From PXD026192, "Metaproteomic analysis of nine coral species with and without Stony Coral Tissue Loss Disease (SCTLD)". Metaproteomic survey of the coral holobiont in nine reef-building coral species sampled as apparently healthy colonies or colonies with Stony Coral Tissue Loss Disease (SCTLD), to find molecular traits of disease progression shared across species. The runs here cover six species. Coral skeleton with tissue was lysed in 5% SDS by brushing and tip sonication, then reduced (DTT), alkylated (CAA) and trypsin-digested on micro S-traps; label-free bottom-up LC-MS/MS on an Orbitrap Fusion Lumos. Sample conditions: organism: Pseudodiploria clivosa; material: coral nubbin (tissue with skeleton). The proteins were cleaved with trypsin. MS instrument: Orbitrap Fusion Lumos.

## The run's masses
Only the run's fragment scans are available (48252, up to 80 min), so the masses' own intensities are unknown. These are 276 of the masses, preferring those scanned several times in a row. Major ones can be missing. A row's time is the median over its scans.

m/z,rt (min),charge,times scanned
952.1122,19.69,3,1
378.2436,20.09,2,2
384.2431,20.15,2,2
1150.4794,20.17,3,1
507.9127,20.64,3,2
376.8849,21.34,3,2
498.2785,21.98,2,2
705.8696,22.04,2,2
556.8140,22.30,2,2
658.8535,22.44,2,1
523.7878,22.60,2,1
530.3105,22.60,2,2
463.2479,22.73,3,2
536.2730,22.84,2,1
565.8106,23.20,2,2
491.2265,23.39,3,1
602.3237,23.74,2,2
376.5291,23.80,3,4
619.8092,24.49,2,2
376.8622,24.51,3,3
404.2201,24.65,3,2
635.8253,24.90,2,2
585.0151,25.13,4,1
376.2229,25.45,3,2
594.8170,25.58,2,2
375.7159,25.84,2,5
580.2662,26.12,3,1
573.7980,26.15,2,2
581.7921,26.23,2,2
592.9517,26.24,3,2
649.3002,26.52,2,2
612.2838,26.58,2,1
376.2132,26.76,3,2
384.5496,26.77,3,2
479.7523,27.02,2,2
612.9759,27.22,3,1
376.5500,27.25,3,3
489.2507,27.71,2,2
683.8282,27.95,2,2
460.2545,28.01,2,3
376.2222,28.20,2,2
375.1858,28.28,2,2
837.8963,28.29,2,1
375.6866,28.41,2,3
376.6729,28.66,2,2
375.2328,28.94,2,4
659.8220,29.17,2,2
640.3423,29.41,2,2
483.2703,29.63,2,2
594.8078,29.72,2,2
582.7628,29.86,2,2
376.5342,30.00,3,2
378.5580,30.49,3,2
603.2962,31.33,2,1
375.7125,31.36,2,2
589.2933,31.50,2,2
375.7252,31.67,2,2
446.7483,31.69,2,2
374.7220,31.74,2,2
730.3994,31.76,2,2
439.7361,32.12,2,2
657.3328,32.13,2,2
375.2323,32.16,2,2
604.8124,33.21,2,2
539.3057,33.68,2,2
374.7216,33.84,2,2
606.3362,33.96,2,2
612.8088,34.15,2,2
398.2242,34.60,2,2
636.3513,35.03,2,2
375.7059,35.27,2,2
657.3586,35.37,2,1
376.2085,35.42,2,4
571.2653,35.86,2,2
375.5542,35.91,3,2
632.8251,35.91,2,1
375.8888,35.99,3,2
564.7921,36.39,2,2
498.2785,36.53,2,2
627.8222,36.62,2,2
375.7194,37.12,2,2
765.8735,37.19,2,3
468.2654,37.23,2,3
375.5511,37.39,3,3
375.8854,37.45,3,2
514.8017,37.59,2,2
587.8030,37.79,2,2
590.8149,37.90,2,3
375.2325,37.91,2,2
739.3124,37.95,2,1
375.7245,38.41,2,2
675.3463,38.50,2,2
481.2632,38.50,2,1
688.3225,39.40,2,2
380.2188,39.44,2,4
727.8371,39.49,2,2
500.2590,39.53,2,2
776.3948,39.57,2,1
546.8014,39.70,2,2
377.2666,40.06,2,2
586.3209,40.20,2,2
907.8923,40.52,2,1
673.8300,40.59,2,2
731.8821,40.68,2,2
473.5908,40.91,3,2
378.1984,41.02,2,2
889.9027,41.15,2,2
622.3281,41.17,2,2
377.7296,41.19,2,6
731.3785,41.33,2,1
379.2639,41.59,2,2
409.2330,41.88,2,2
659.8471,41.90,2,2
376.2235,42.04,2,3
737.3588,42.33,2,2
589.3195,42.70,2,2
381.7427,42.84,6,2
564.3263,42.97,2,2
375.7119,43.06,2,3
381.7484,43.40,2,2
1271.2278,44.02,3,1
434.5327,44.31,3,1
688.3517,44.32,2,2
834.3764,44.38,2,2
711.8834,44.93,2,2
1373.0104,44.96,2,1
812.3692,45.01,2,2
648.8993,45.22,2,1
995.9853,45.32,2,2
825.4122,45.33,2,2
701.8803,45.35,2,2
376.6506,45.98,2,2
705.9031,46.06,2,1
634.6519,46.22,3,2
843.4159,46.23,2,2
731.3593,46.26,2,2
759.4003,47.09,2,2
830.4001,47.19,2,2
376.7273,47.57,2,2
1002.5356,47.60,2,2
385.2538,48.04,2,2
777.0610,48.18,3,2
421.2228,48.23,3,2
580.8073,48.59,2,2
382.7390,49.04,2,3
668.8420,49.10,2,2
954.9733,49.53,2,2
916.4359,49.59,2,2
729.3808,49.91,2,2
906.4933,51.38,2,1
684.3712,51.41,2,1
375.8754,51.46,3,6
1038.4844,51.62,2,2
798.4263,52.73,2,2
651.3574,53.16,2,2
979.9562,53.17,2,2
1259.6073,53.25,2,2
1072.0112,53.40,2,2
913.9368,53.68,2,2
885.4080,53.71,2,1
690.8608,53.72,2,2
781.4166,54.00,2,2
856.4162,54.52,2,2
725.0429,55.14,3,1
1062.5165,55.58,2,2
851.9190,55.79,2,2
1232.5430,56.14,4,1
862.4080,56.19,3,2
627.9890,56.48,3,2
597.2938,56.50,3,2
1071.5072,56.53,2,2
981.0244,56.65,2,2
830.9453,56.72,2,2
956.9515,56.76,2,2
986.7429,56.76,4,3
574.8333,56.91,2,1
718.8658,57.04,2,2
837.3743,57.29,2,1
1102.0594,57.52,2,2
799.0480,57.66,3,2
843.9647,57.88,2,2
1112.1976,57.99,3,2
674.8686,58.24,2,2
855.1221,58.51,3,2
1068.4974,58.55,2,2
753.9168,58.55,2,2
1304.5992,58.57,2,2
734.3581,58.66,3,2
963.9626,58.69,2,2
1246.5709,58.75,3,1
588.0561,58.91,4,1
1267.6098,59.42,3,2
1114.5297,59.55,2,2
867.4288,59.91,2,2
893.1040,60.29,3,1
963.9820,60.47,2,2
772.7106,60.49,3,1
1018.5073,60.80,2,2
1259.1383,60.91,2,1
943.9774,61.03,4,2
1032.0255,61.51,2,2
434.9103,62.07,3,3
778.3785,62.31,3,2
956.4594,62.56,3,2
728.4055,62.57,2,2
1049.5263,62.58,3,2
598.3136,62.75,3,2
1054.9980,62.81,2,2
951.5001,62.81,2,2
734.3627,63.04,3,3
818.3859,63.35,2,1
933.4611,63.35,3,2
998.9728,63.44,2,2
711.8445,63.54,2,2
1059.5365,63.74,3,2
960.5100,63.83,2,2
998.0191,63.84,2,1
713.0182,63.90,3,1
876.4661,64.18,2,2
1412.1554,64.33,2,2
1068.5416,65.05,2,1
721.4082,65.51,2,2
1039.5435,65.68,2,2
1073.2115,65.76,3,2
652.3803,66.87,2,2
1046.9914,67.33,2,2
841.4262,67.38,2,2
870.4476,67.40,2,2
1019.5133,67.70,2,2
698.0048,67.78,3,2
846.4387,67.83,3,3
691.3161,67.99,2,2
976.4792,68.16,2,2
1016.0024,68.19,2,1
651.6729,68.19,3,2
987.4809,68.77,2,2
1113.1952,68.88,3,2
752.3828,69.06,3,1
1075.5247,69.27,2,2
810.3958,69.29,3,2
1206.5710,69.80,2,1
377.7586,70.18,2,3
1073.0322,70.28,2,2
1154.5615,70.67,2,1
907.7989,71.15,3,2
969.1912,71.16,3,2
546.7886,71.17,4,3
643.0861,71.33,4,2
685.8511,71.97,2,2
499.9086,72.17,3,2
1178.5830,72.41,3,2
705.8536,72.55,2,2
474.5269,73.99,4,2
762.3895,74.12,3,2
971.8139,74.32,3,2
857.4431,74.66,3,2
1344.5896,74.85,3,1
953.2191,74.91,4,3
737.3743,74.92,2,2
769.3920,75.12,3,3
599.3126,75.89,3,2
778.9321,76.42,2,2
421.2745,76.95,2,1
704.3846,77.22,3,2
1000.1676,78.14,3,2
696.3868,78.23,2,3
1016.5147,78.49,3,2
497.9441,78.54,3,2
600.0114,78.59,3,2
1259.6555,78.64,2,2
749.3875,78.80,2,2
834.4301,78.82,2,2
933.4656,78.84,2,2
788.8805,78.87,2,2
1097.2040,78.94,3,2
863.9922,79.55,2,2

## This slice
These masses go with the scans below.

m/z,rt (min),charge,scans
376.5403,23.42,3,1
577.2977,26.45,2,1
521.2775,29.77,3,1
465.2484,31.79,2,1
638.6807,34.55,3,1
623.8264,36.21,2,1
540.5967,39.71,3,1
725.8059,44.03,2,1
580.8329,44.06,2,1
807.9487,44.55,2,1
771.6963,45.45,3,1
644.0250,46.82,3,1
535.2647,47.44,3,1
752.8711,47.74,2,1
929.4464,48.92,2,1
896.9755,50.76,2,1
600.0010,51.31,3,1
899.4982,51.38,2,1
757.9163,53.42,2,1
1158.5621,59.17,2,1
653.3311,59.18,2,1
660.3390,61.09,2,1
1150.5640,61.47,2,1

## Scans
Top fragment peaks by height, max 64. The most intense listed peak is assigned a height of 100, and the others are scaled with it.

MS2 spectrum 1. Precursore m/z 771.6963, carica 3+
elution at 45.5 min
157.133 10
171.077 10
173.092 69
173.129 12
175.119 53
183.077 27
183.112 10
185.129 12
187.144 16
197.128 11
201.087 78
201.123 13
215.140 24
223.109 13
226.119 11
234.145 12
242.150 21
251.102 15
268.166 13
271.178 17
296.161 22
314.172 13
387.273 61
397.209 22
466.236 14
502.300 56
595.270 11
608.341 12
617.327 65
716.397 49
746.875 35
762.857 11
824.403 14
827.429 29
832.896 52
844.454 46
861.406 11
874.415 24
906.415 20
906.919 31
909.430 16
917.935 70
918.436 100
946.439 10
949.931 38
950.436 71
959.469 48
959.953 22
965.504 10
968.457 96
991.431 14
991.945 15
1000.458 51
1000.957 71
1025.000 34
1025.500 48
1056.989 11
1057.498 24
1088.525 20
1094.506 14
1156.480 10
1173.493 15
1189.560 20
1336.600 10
Hits:
#1 EALTSM(ox)GDRFTEDQVDDVLR (0.99)
Annotated peaks: 157.133: int. AL-CO, 173.092: a2, 175.119: y1, 183.077: b2-H2O, 185.129: int. AL, 187.144: int. LT-CO, 197.128: int. LT-H2O, 201.087: b2, 215.140: int. LT, 271.178: y2-NH3, 296.161: b3-H2O, 314.172: b3, 387.273: y3, 397.209: b4-H2O, 502.300: y4, 617.327: y5, 716.397: y6, 746.875: y12++, 827.429: y7-NH3, 832.896: y14++, 844.454: y7, 874.415: y15-CH4SO++, 906.415: y15++, 906.919: y15++ iso1, 917.935: y16-CH4SO++, 918.436: y16-CH4SO++ iso1, 949.931: y16++, 950.436: y16++ iso1, 968.457: y17-CH4SO++, 991.945: y17-NH3++, 1000.458: y17++, 1000.957: y17++ iso1, 1088.525: y9

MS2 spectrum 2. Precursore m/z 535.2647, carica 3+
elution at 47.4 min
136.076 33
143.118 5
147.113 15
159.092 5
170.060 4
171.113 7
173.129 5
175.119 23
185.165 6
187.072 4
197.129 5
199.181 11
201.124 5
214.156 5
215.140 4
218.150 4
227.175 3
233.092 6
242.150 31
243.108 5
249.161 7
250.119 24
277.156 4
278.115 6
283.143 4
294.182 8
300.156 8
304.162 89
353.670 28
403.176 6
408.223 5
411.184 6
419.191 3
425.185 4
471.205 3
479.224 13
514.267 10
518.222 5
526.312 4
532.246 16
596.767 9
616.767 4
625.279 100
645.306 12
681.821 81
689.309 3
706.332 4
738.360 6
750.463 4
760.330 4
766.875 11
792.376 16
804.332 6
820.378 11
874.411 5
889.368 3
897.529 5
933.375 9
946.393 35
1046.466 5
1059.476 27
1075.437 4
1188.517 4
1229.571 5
Hits: not identified

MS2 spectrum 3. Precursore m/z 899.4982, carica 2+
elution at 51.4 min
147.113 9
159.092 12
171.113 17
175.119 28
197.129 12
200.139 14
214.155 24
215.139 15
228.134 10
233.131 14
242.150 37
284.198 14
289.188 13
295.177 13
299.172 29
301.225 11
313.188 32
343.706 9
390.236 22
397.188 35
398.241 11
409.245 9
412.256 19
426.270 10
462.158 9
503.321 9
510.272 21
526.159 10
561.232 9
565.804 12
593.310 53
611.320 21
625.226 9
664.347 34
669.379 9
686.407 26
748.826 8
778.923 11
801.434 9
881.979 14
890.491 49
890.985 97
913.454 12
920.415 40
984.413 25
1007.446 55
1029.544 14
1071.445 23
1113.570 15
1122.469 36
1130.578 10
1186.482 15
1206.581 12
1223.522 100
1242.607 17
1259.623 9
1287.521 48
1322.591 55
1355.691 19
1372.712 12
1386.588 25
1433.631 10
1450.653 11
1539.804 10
Hits: no peptide assigned

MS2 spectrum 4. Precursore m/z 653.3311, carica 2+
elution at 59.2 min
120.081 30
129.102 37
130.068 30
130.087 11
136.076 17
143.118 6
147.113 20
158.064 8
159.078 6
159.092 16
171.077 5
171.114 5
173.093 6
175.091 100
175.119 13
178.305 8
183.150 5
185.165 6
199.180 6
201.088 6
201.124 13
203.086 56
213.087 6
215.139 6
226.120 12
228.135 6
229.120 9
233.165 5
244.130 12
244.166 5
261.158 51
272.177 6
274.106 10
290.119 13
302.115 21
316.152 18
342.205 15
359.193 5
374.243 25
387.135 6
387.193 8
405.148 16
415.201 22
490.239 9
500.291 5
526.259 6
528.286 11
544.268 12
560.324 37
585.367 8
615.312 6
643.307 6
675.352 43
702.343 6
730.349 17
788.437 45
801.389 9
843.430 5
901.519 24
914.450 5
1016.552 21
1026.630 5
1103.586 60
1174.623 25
Hits:
#1 MASDLLDWINK (0.99)
Annotated peaks: 129.102: y1-H2O, 130.087: y1-NH3, 147.113: y1, 159.078: int. AS, 159.092: immonium W, 175.091: a2, 201.124: int. DL-CO, 203.086: b2, 228.135: int. IN, 229.120: int. DL, 244.130: y2-NH3, 261.158: y2, 274.106: int. ASD, 290.119: b3, 302.115: int. DW, 316.152: int. SDL, 342.205: int. DLL, 374.243: y3, 387.135: b4-H2O, 387.193: int. ASDL, 405.148: b4, 415.201: int. LDW, 528.286: int. LLDW, 560.324: y4, 675.352: y5, 788.437: y6, 901.519: y7, 1016.552: y8, 1103.586: y9, 1174.623: y10

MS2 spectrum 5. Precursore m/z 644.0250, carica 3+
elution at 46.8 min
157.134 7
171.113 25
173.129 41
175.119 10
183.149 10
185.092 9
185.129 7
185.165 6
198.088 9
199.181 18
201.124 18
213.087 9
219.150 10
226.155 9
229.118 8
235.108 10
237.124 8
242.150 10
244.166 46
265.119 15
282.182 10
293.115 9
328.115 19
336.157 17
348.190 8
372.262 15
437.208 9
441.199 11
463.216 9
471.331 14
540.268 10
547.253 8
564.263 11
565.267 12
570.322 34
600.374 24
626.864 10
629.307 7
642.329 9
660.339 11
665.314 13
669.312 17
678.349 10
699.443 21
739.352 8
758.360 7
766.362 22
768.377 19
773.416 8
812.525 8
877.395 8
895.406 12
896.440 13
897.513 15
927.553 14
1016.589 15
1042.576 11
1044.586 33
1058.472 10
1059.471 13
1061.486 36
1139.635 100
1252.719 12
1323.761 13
Hits: unknown

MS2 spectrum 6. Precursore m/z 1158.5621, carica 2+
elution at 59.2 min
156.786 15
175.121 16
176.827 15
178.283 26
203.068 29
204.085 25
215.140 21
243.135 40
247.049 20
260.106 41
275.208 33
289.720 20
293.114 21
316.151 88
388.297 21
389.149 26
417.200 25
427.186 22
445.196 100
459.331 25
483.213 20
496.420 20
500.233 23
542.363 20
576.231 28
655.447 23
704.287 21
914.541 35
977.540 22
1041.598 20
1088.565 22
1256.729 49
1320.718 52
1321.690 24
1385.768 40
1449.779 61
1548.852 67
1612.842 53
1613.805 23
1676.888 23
Hits:
#1 SDLEMQYETLQ(deam)EELM(ox)ALKK (0.90)
Annotated peaks: 203.068: b2, 215.140: int. TL, 243.135: int. LE, 260.106: int. MQ, 275.208: y2, 293.114: int. YE, 316.151: b3, 388.297: y3, 389.149: int. EMQ, 417.200: a4, 427.186: b4-H2O, 445.196: b4, 459.331: y4, 576.231: b5, 704.287: b6, 977.540: y8, 1088.565: y9-H2O, 1320.718: y11, 1385.768: y12-CH4SO, 1449.779: y12, 1612.842: y13, 1676.888: y14-CH4SO

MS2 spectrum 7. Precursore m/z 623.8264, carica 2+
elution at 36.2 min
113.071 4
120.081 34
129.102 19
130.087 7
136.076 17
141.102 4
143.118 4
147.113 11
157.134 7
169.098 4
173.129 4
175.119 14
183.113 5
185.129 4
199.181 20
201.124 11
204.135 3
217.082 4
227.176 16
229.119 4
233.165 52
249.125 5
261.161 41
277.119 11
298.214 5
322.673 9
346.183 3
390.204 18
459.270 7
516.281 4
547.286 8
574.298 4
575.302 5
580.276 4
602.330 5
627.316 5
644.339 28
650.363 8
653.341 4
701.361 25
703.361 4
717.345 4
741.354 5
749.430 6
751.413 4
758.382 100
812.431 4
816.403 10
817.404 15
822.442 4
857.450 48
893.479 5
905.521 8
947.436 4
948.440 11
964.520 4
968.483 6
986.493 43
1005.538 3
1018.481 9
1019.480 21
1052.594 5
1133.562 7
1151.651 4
Hits:
#1 LFEVGGPPSSTR (0.99)
Annotated peaks: 120.081: immonium F, 175.119: y1, 201.124: int. EV-CO, 229.119: int. EV, 233.165: a2, 249.125: int. FE-CO, 261.161: b2, 277.119: int. FE, 322.673: y6++, 390.204: b3, 547.286: y5, 627.316: y6-NH3, 644.339: y6, 701.361: y7, 741.354: y8-NH3, 758.382: y8, 857.450: y9, 968.483: y10-H2O, 986.493: y10, 1133.562: y11

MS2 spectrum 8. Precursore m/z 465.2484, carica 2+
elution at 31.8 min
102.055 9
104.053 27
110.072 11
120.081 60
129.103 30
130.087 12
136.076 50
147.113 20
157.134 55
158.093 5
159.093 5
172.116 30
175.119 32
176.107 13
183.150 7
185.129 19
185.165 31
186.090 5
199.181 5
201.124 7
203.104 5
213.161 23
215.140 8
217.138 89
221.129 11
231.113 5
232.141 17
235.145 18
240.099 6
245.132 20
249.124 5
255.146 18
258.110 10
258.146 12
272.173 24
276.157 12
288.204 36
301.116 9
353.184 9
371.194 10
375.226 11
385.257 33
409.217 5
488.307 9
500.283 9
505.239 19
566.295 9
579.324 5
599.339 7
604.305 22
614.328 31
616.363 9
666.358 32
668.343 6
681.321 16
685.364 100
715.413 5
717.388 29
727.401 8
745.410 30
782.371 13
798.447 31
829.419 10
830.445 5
Hits:
#1 MLANDIPR (0.99)
Annotated peaks: 104.053: immonium M, 158.093: y1-NH3, 175.119: y1, 217.138: a2, 245.132: b2, 255.146: y2-NH3, 272.173: y2, 301.116: int. AND, 385.257: y3, 500.283: y4, 614.328: y5, 668.343: y6-NH3, 685.364: y6, 798.447: y7

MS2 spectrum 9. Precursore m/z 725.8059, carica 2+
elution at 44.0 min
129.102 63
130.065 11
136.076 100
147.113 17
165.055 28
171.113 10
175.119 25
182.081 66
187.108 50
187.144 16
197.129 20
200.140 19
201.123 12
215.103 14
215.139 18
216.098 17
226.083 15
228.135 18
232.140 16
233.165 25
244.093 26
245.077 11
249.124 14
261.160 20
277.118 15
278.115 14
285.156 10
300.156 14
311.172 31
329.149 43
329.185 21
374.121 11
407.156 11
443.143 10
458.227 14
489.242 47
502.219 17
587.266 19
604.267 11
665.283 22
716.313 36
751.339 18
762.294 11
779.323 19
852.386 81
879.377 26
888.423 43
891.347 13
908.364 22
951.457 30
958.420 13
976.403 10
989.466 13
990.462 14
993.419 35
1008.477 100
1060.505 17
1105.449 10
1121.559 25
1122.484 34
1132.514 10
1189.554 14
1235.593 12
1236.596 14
Hits:
#1 DVKDEEYNEFY (0.99)
Annotated peaks: 136.076: immonium Y, 182.081: y1, 187.108: a2, 215.103: b2, 329.149: y2, 374.121: int. DEE, 407.156: int. EYN, 458.227: b4, 502.219: int. KDEE, 587.266: b5, 716.313: b6, 879.377: b7, 976.403: b8-NH3, 993.419: b8, 1105.449: b9-NH3

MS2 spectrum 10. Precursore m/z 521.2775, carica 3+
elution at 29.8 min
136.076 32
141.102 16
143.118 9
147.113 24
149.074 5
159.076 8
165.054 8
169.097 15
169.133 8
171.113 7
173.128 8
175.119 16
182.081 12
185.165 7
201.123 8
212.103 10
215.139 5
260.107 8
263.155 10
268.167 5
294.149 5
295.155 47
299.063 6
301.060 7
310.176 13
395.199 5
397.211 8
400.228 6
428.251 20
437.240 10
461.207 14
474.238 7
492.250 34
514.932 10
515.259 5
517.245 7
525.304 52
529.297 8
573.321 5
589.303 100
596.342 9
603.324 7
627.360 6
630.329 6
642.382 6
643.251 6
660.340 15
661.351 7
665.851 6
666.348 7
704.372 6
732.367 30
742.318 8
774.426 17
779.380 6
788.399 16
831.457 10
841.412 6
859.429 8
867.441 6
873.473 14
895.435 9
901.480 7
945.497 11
Hits:
#1 MQKEIASLAPPTM(ox)K picked at isotope +1 (0.95)
Annotated peaks: 147.113: y1, 260.107: b2, 263.155: y5-CH4SO++, 294.149: y2, 295.155: y5++, 395.199: y3, 428.251: y4-CH4SO, 474.238: y4-H2O, 492.250: y4, 517.245: b4, 525.304: y5-CH4SO, 589.303: y5, 596.342: y6-CH4SO, 630.329: b5, 660.340: y6, 788.399: b7, 901.480: b8

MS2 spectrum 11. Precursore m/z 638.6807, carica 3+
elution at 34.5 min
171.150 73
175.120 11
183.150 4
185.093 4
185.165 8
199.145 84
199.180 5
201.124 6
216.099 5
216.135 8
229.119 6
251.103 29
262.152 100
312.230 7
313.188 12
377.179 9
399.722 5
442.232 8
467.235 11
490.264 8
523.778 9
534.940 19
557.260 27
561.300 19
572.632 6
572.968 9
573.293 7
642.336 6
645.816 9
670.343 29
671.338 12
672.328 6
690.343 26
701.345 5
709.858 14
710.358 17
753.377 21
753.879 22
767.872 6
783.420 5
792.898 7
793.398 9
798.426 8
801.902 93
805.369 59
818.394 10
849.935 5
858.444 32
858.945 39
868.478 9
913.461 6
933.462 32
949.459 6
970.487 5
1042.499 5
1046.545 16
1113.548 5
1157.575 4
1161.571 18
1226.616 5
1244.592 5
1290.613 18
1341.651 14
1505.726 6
Hits:
#1 VVLPSKEDVKEEAIN(deam)SR (0.99)
Annotated peaks: 171.150: a2, 175.120: y1, 185.093: int. PS, 199.145: b2, 201.124: int. IN(deam)-CO, 216.135: int. SK, 229.119: int. IN(deam), 262.152: y2, 312.230: b3, 313.188: int. PSK, 377.179: y3, 442.232: int. PSKE, 490.264: y4, 523.778: y9++, 534.940: y14+++, 557.260: int. PSKED, 561.300: y5, 572.632: y15+++, 572.968: y15+++ iso1, 645.816: y11++, 672.328: y6-H2O, 690.343: y6, 701.345: y12-NH3++, 709.858: y12++, 710.358: y12++ iso1, 753.377: y13++, 753.879: y13++ iso1, 792.898: y14-H2O++, 793.398: y14-NH3++, 801.902: y14++, 849.935: y15-NH3++, 858.444: y15++, 858.945: y15++ iso1, 868.478: b8, 1046.545: y9, 1161.571: y10, 1290.613: y11

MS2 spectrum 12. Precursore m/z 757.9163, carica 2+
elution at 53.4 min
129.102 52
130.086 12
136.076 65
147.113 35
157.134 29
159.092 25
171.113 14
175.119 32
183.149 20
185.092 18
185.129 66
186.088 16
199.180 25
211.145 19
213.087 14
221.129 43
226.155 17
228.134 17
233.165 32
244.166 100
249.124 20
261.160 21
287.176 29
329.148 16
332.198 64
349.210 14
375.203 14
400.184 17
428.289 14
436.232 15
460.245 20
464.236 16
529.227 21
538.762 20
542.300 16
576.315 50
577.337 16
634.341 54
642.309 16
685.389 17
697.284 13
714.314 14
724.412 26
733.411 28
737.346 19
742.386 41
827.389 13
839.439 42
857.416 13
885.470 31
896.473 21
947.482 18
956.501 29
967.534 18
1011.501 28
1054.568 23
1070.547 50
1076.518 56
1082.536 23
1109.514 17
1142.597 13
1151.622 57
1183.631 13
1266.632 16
Hits:
#1 LAFLNAQ(deam)AAADAIPK (0.98)
Annotated peaks: 129.102: y1-H2O, 130.086: y1-NH3, 147.113: y1, 157.134: a2, 185.129: b2, 226.155: y2-H2O, 244.166: y2, 329.148: int. AAAD, 332.198: b3, 375.203: int. FLN, 428.289: y4, 542.300: b5-NH3, 685.389: y7, 742.386: b7-NH3, 885.470: y9, 956.501: y10, 1070.547: y11, 1183.631: y12

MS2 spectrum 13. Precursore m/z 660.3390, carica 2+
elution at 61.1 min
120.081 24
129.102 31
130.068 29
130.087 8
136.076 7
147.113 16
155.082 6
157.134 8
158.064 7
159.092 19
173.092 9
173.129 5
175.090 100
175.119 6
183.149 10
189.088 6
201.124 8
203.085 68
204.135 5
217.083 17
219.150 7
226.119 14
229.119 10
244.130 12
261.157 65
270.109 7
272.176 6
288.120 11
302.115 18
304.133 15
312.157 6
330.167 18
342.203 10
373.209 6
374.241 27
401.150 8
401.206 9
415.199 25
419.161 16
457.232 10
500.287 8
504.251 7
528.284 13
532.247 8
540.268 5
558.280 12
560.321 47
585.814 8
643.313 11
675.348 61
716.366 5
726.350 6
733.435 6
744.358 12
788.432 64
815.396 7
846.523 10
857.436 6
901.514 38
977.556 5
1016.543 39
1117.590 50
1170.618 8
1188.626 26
Hits: none found

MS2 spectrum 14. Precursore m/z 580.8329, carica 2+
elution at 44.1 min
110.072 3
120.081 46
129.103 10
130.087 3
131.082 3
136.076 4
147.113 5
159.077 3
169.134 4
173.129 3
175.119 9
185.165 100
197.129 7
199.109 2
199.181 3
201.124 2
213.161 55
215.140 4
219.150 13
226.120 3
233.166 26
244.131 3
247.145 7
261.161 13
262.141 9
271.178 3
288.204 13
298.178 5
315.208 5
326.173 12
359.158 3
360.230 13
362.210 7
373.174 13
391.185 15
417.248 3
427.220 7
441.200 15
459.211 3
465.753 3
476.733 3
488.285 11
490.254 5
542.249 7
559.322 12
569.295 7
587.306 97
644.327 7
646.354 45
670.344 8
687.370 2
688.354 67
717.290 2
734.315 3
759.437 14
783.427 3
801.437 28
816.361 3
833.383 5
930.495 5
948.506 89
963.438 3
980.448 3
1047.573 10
Hits: no confident match

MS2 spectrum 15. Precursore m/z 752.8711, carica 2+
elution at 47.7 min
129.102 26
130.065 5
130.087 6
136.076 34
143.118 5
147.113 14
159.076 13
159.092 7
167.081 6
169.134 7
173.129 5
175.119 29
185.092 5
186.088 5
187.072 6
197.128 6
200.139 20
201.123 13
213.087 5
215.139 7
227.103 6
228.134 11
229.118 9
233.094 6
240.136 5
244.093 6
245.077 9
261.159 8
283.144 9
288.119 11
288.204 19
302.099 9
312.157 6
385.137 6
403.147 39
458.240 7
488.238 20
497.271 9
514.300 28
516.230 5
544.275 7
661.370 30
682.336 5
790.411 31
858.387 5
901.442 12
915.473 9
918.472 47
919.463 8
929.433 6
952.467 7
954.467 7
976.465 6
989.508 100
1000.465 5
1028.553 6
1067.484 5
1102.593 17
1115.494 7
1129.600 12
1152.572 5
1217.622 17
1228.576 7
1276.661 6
Hits:
#1 TGEDIAQEFPEIR (0.99)
Annotated peaks: 159.076: b2, 175.119: y1, 187.072: int. GE, 201.123: int. DI-CO, 227.103: int. PE, 229.118: int. DI, 245.077: int. ED, 288.119: b3, 288.204: y2, 302.099: int. GED, 385.137: b4-H2O, 403.147: b4, 488.238: a5, 497.271: y4-NH3, 514.300: y4, 516.230: b5, 661.370: y5, 790.411: y6, 901.442: y7-NH3, 918.472: y7, 989.508: y8, 1102.593: y9, 1217.622: y10

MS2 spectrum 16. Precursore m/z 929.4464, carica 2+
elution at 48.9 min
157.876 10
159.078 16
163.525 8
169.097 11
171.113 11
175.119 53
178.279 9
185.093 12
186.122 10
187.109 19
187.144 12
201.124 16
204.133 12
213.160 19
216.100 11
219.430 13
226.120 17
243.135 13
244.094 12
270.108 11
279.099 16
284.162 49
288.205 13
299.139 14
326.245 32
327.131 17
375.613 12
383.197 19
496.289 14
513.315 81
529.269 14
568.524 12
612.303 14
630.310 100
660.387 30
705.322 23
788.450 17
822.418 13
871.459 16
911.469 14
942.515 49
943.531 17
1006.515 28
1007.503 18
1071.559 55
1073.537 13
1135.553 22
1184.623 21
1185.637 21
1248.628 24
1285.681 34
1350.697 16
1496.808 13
Hits:
#1 SAYDATLEAM(ox)QFPQIR picked at isotope +1 (0.99)
Annotated peaks: 159.078: b2, 175.119: y1, 288.205: y2, 496.289: y4-NH3, 513.315: y4, 660.387: y5, 788.450: y6, 942.515: y8-CH4SO, 1006.515: y8, 1071.559: y9-CH4SO, 1135.553: y9, 1248.628: y10

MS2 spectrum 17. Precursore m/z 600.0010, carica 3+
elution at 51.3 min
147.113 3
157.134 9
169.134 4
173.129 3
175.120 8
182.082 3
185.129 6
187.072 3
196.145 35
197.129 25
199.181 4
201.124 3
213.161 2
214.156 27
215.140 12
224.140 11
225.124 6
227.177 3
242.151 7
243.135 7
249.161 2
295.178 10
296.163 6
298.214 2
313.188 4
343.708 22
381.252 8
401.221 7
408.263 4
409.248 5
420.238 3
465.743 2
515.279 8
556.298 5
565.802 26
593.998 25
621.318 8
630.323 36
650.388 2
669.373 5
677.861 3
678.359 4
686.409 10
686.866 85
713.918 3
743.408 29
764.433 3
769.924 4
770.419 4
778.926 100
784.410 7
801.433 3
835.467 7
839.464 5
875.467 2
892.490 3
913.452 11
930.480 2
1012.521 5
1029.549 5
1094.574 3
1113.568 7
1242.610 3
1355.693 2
Hits: unknown

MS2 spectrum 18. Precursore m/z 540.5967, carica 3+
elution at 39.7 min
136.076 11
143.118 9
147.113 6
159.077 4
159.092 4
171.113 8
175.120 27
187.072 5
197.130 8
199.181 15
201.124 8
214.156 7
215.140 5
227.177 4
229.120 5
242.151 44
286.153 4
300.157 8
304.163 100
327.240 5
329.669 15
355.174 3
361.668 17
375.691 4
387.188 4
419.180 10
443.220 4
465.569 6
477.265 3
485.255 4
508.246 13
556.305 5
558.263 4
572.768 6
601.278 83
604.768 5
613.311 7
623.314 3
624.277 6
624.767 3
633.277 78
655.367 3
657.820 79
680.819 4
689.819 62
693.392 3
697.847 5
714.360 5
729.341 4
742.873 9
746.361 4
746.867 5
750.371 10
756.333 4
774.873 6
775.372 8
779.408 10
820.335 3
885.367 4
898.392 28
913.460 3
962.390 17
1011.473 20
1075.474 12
Hits: unassigned

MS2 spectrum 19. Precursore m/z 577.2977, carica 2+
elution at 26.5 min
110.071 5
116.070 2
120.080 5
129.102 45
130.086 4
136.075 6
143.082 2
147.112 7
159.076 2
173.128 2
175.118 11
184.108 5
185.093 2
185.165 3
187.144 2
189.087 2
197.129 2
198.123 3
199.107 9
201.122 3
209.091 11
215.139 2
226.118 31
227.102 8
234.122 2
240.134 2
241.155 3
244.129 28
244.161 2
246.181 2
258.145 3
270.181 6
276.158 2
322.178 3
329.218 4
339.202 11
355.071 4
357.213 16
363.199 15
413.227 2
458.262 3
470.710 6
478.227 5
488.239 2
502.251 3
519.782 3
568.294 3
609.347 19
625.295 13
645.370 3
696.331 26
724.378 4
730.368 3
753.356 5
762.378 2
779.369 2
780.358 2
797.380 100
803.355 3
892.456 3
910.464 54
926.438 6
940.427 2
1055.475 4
Hits:
#1 DKITAFDSTR (0.99)
Annotated peaks: 120.080: immonium F, 175.118: y1, 187.144: int. IT-CO, 189.087: int. ST, 197.129: int. IT-H2O, 215.139: int. IT, 226.118: b2-H2O, 227.102: b2-NH3, 244.129: b2, 329.218: a3, 339.202: b3-H2O, 357.213: b3, 363.199: y3, 458.262: b4, 478.227: y4, 519.782: y9++, 568.294: p-H2O++, 625.295: y5, 696.331: y6, 779.369: y7-H2O, 780.358: y7-NH3, 797.380: y7, 892.456: y8-H2O, 910.464: y8

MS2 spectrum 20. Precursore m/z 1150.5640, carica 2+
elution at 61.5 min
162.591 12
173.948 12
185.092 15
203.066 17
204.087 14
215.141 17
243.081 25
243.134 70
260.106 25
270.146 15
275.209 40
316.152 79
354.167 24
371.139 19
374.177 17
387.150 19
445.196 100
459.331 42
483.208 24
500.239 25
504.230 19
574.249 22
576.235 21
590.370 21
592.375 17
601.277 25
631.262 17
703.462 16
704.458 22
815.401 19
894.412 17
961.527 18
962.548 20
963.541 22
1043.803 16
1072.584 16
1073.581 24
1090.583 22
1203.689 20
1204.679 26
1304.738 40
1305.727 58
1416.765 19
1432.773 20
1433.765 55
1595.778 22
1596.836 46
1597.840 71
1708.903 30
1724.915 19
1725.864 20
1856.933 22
Compared with scan 6, the neutral mass is about 16.00 Da lighter. Recurring here: that scan's b2, b3, b4, b5, y2 and y4. Moved by the same mass: that scan's y8 to 961.527, y11 to 1304.738, y12 to 1433.765, y13 to 1596.836.
Hits:
#1 SDLEMQYETLQ(deam)EELMALKK (0.99)
Annotated peaks: 203.066: b2, 275.209: y2, 316.152: b3, 374.177: int. LEM, 445.196: b4, 459.331: y4, 576.235: b5, 590.370: y5, 703.462: y6, 961.527: y8, 1072.584: y9-H2O, 1090.583: y9, 1304.738: y11, 1433.765: y12, 1596.836: y13, 1597.840: y13 iso1

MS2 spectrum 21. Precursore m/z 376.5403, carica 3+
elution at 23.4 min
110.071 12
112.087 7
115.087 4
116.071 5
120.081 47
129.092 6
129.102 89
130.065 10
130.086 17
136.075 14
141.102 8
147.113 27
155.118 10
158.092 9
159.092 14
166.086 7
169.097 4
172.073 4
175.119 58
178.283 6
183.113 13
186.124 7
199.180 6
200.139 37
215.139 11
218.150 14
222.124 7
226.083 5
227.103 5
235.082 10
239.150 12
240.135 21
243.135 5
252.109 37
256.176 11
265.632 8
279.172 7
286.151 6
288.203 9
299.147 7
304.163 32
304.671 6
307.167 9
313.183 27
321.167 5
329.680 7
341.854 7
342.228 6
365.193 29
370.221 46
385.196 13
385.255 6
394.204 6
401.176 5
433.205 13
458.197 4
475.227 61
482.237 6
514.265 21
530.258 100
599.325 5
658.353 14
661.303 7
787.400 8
Hits:
#1 NLLEKPEER (0.99)
Annotated peaks: 112.087: immonium R-NH3, 158.092: y1-NH3, 175.119: y1, 200.139: a2, 265.632: y4++, 286.151: y2-H2O, 304.163: y2, 321.167: y5-NH3++, 329.680: y5++, 385.196: y6-H2O++, 394.204: y6++, 433.205: y3, 530.258: y4, 658.353: y5, 787.400: y6

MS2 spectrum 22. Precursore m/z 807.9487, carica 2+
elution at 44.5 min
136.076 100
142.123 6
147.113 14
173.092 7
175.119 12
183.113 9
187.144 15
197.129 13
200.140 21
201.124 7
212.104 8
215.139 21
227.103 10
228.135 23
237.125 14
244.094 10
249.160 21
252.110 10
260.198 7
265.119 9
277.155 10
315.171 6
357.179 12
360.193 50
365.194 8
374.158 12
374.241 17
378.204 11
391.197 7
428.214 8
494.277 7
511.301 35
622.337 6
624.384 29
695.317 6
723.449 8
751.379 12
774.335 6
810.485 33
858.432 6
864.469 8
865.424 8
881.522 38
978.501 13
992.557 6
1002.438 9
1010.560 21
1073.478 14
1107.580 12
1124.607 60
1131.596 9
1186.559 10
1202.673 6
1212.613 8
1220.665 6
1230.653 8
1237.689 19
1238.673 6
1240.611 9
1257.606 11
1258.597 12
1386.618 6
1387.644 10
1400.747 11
Hits:
#1 LTYLNEASVLHNLK (0.99)
Annotated peaks: 136.076: immonium Y, 147.113: y1, 187.144: a2, 197.129: b2-H2O, 200.140: int. LN-CO, 215.139: b2, 228.135: int. LN, 237.125: int. TY-CO, 244.094: int. NE, 249.160: int. YL-CO, 252.110: int. HN, 260.198: y2, 265.119: int. TY, 277.155: int. YL, 357.179: int. LNE, 360.193: b3-H2O, 365.194: int. LHN, 374.241: y3, 378.204: b3, 391.197: int. YLN, 428.214: int. LNEA, 494.277: y4-NH3, 511.301: y4, 624.384: y5, 723.449: y6, 810.485: y7, 881.522: y8, 992.557: y9-H2O, 1010.560: y9, 1107.580: y10-NH3, 1124.607: y10, 1220.665: y11-NH3, 1237.689: y11, 1400.747: y12

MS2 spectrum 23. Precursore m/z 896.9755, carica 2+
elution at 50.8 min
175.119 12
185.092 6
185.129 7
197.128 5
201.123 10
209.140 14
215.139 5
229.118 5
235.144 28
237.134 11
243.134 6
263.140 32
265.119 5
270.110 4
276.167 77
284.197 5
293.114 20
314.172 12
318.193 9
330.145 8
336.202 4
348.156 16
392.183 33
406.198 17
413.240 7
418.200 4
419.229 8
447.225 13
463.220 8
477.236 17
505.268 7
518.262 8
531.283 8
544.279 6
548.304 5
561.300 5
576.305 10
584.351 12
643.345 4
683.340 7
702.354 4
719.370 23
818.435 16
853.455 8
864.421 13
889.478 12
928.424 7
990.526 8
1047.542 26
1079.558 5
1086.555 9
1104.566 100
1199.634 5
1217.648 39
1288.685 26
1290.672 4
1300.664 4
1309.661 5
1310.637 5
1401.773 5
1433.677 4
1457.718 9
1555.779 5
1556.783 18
Hits:
#1 VYELAIGGTAVGTGLN(deam)TR (0.99)
Annotated peaks: 175.119: y1, 185.129: int. LA, 201.123: int. LN(deam)-CO, 215.139: int. EL-CO, 229.118: int. LN(deam), 235.144: a2, 243.134: int. EL, 263.140: b2, 265.119: int. YE-CO, 276.167: y2, 293.114: int. YE, 314.172: int. ELA, 392.183: b3, 406.198: int. YEL, 477.236: int. YELA, 505.268: b4, 544.279: y5-NH3, 561.300: y5, 576.305: b5, 719.370: y7, 818.435: y8, 889.478: y9, 990.526: y10, 1047.542: y11, 1086.555: y12-H2O, 1104.566: y12, 1199.634: y13-H2O, 1217.648: y13, 1288.685: y14, 1401.773: y15

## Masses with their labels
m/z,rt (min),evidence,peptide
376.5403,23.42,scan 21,NLLEKPEER
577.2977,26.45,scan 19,DKITAFDSTR
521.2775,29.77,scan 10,MQKEIASLAPPTM(ox)K picked at isotope +1
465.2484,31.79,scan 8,MLANDIPR
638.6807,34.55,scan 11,VVLPSKEDVKEEAIN(deam)SR
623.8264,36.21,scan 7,LFEVGGPPSSTR
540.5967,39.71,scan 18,not assigned
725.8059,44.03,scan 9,DVKDEEYNEFY
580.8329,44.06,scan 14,not assigned
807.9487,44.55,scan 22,LTYLNEASVLHNLK
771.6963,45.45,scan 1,EALTSM(ox)GDRFTEDQVDDVLR
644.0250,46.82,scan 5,not assigned
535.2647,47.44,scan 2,not assigned
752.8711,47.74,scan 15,TGEDIAQEFPEIR
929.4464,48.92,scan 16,SAYDATLEAM(ox)QFPQIR picked at isotope +1
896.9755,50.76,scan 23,VYELAIGGTAVGTGLN(deam)TR
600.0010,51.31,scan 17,not assigned
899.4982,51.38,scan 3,not assigned
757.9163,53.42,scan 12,LAFLNAQ(deam)AAADAIPK
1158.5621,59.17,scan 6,SDLEMQYETLQ(deam)EELM(ox)ALKK
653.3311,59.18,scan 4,MASDLLDWINK
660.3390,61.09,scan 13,not assigned
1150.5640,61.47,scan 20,SDLEMQYETLQ(deam)EELMALKK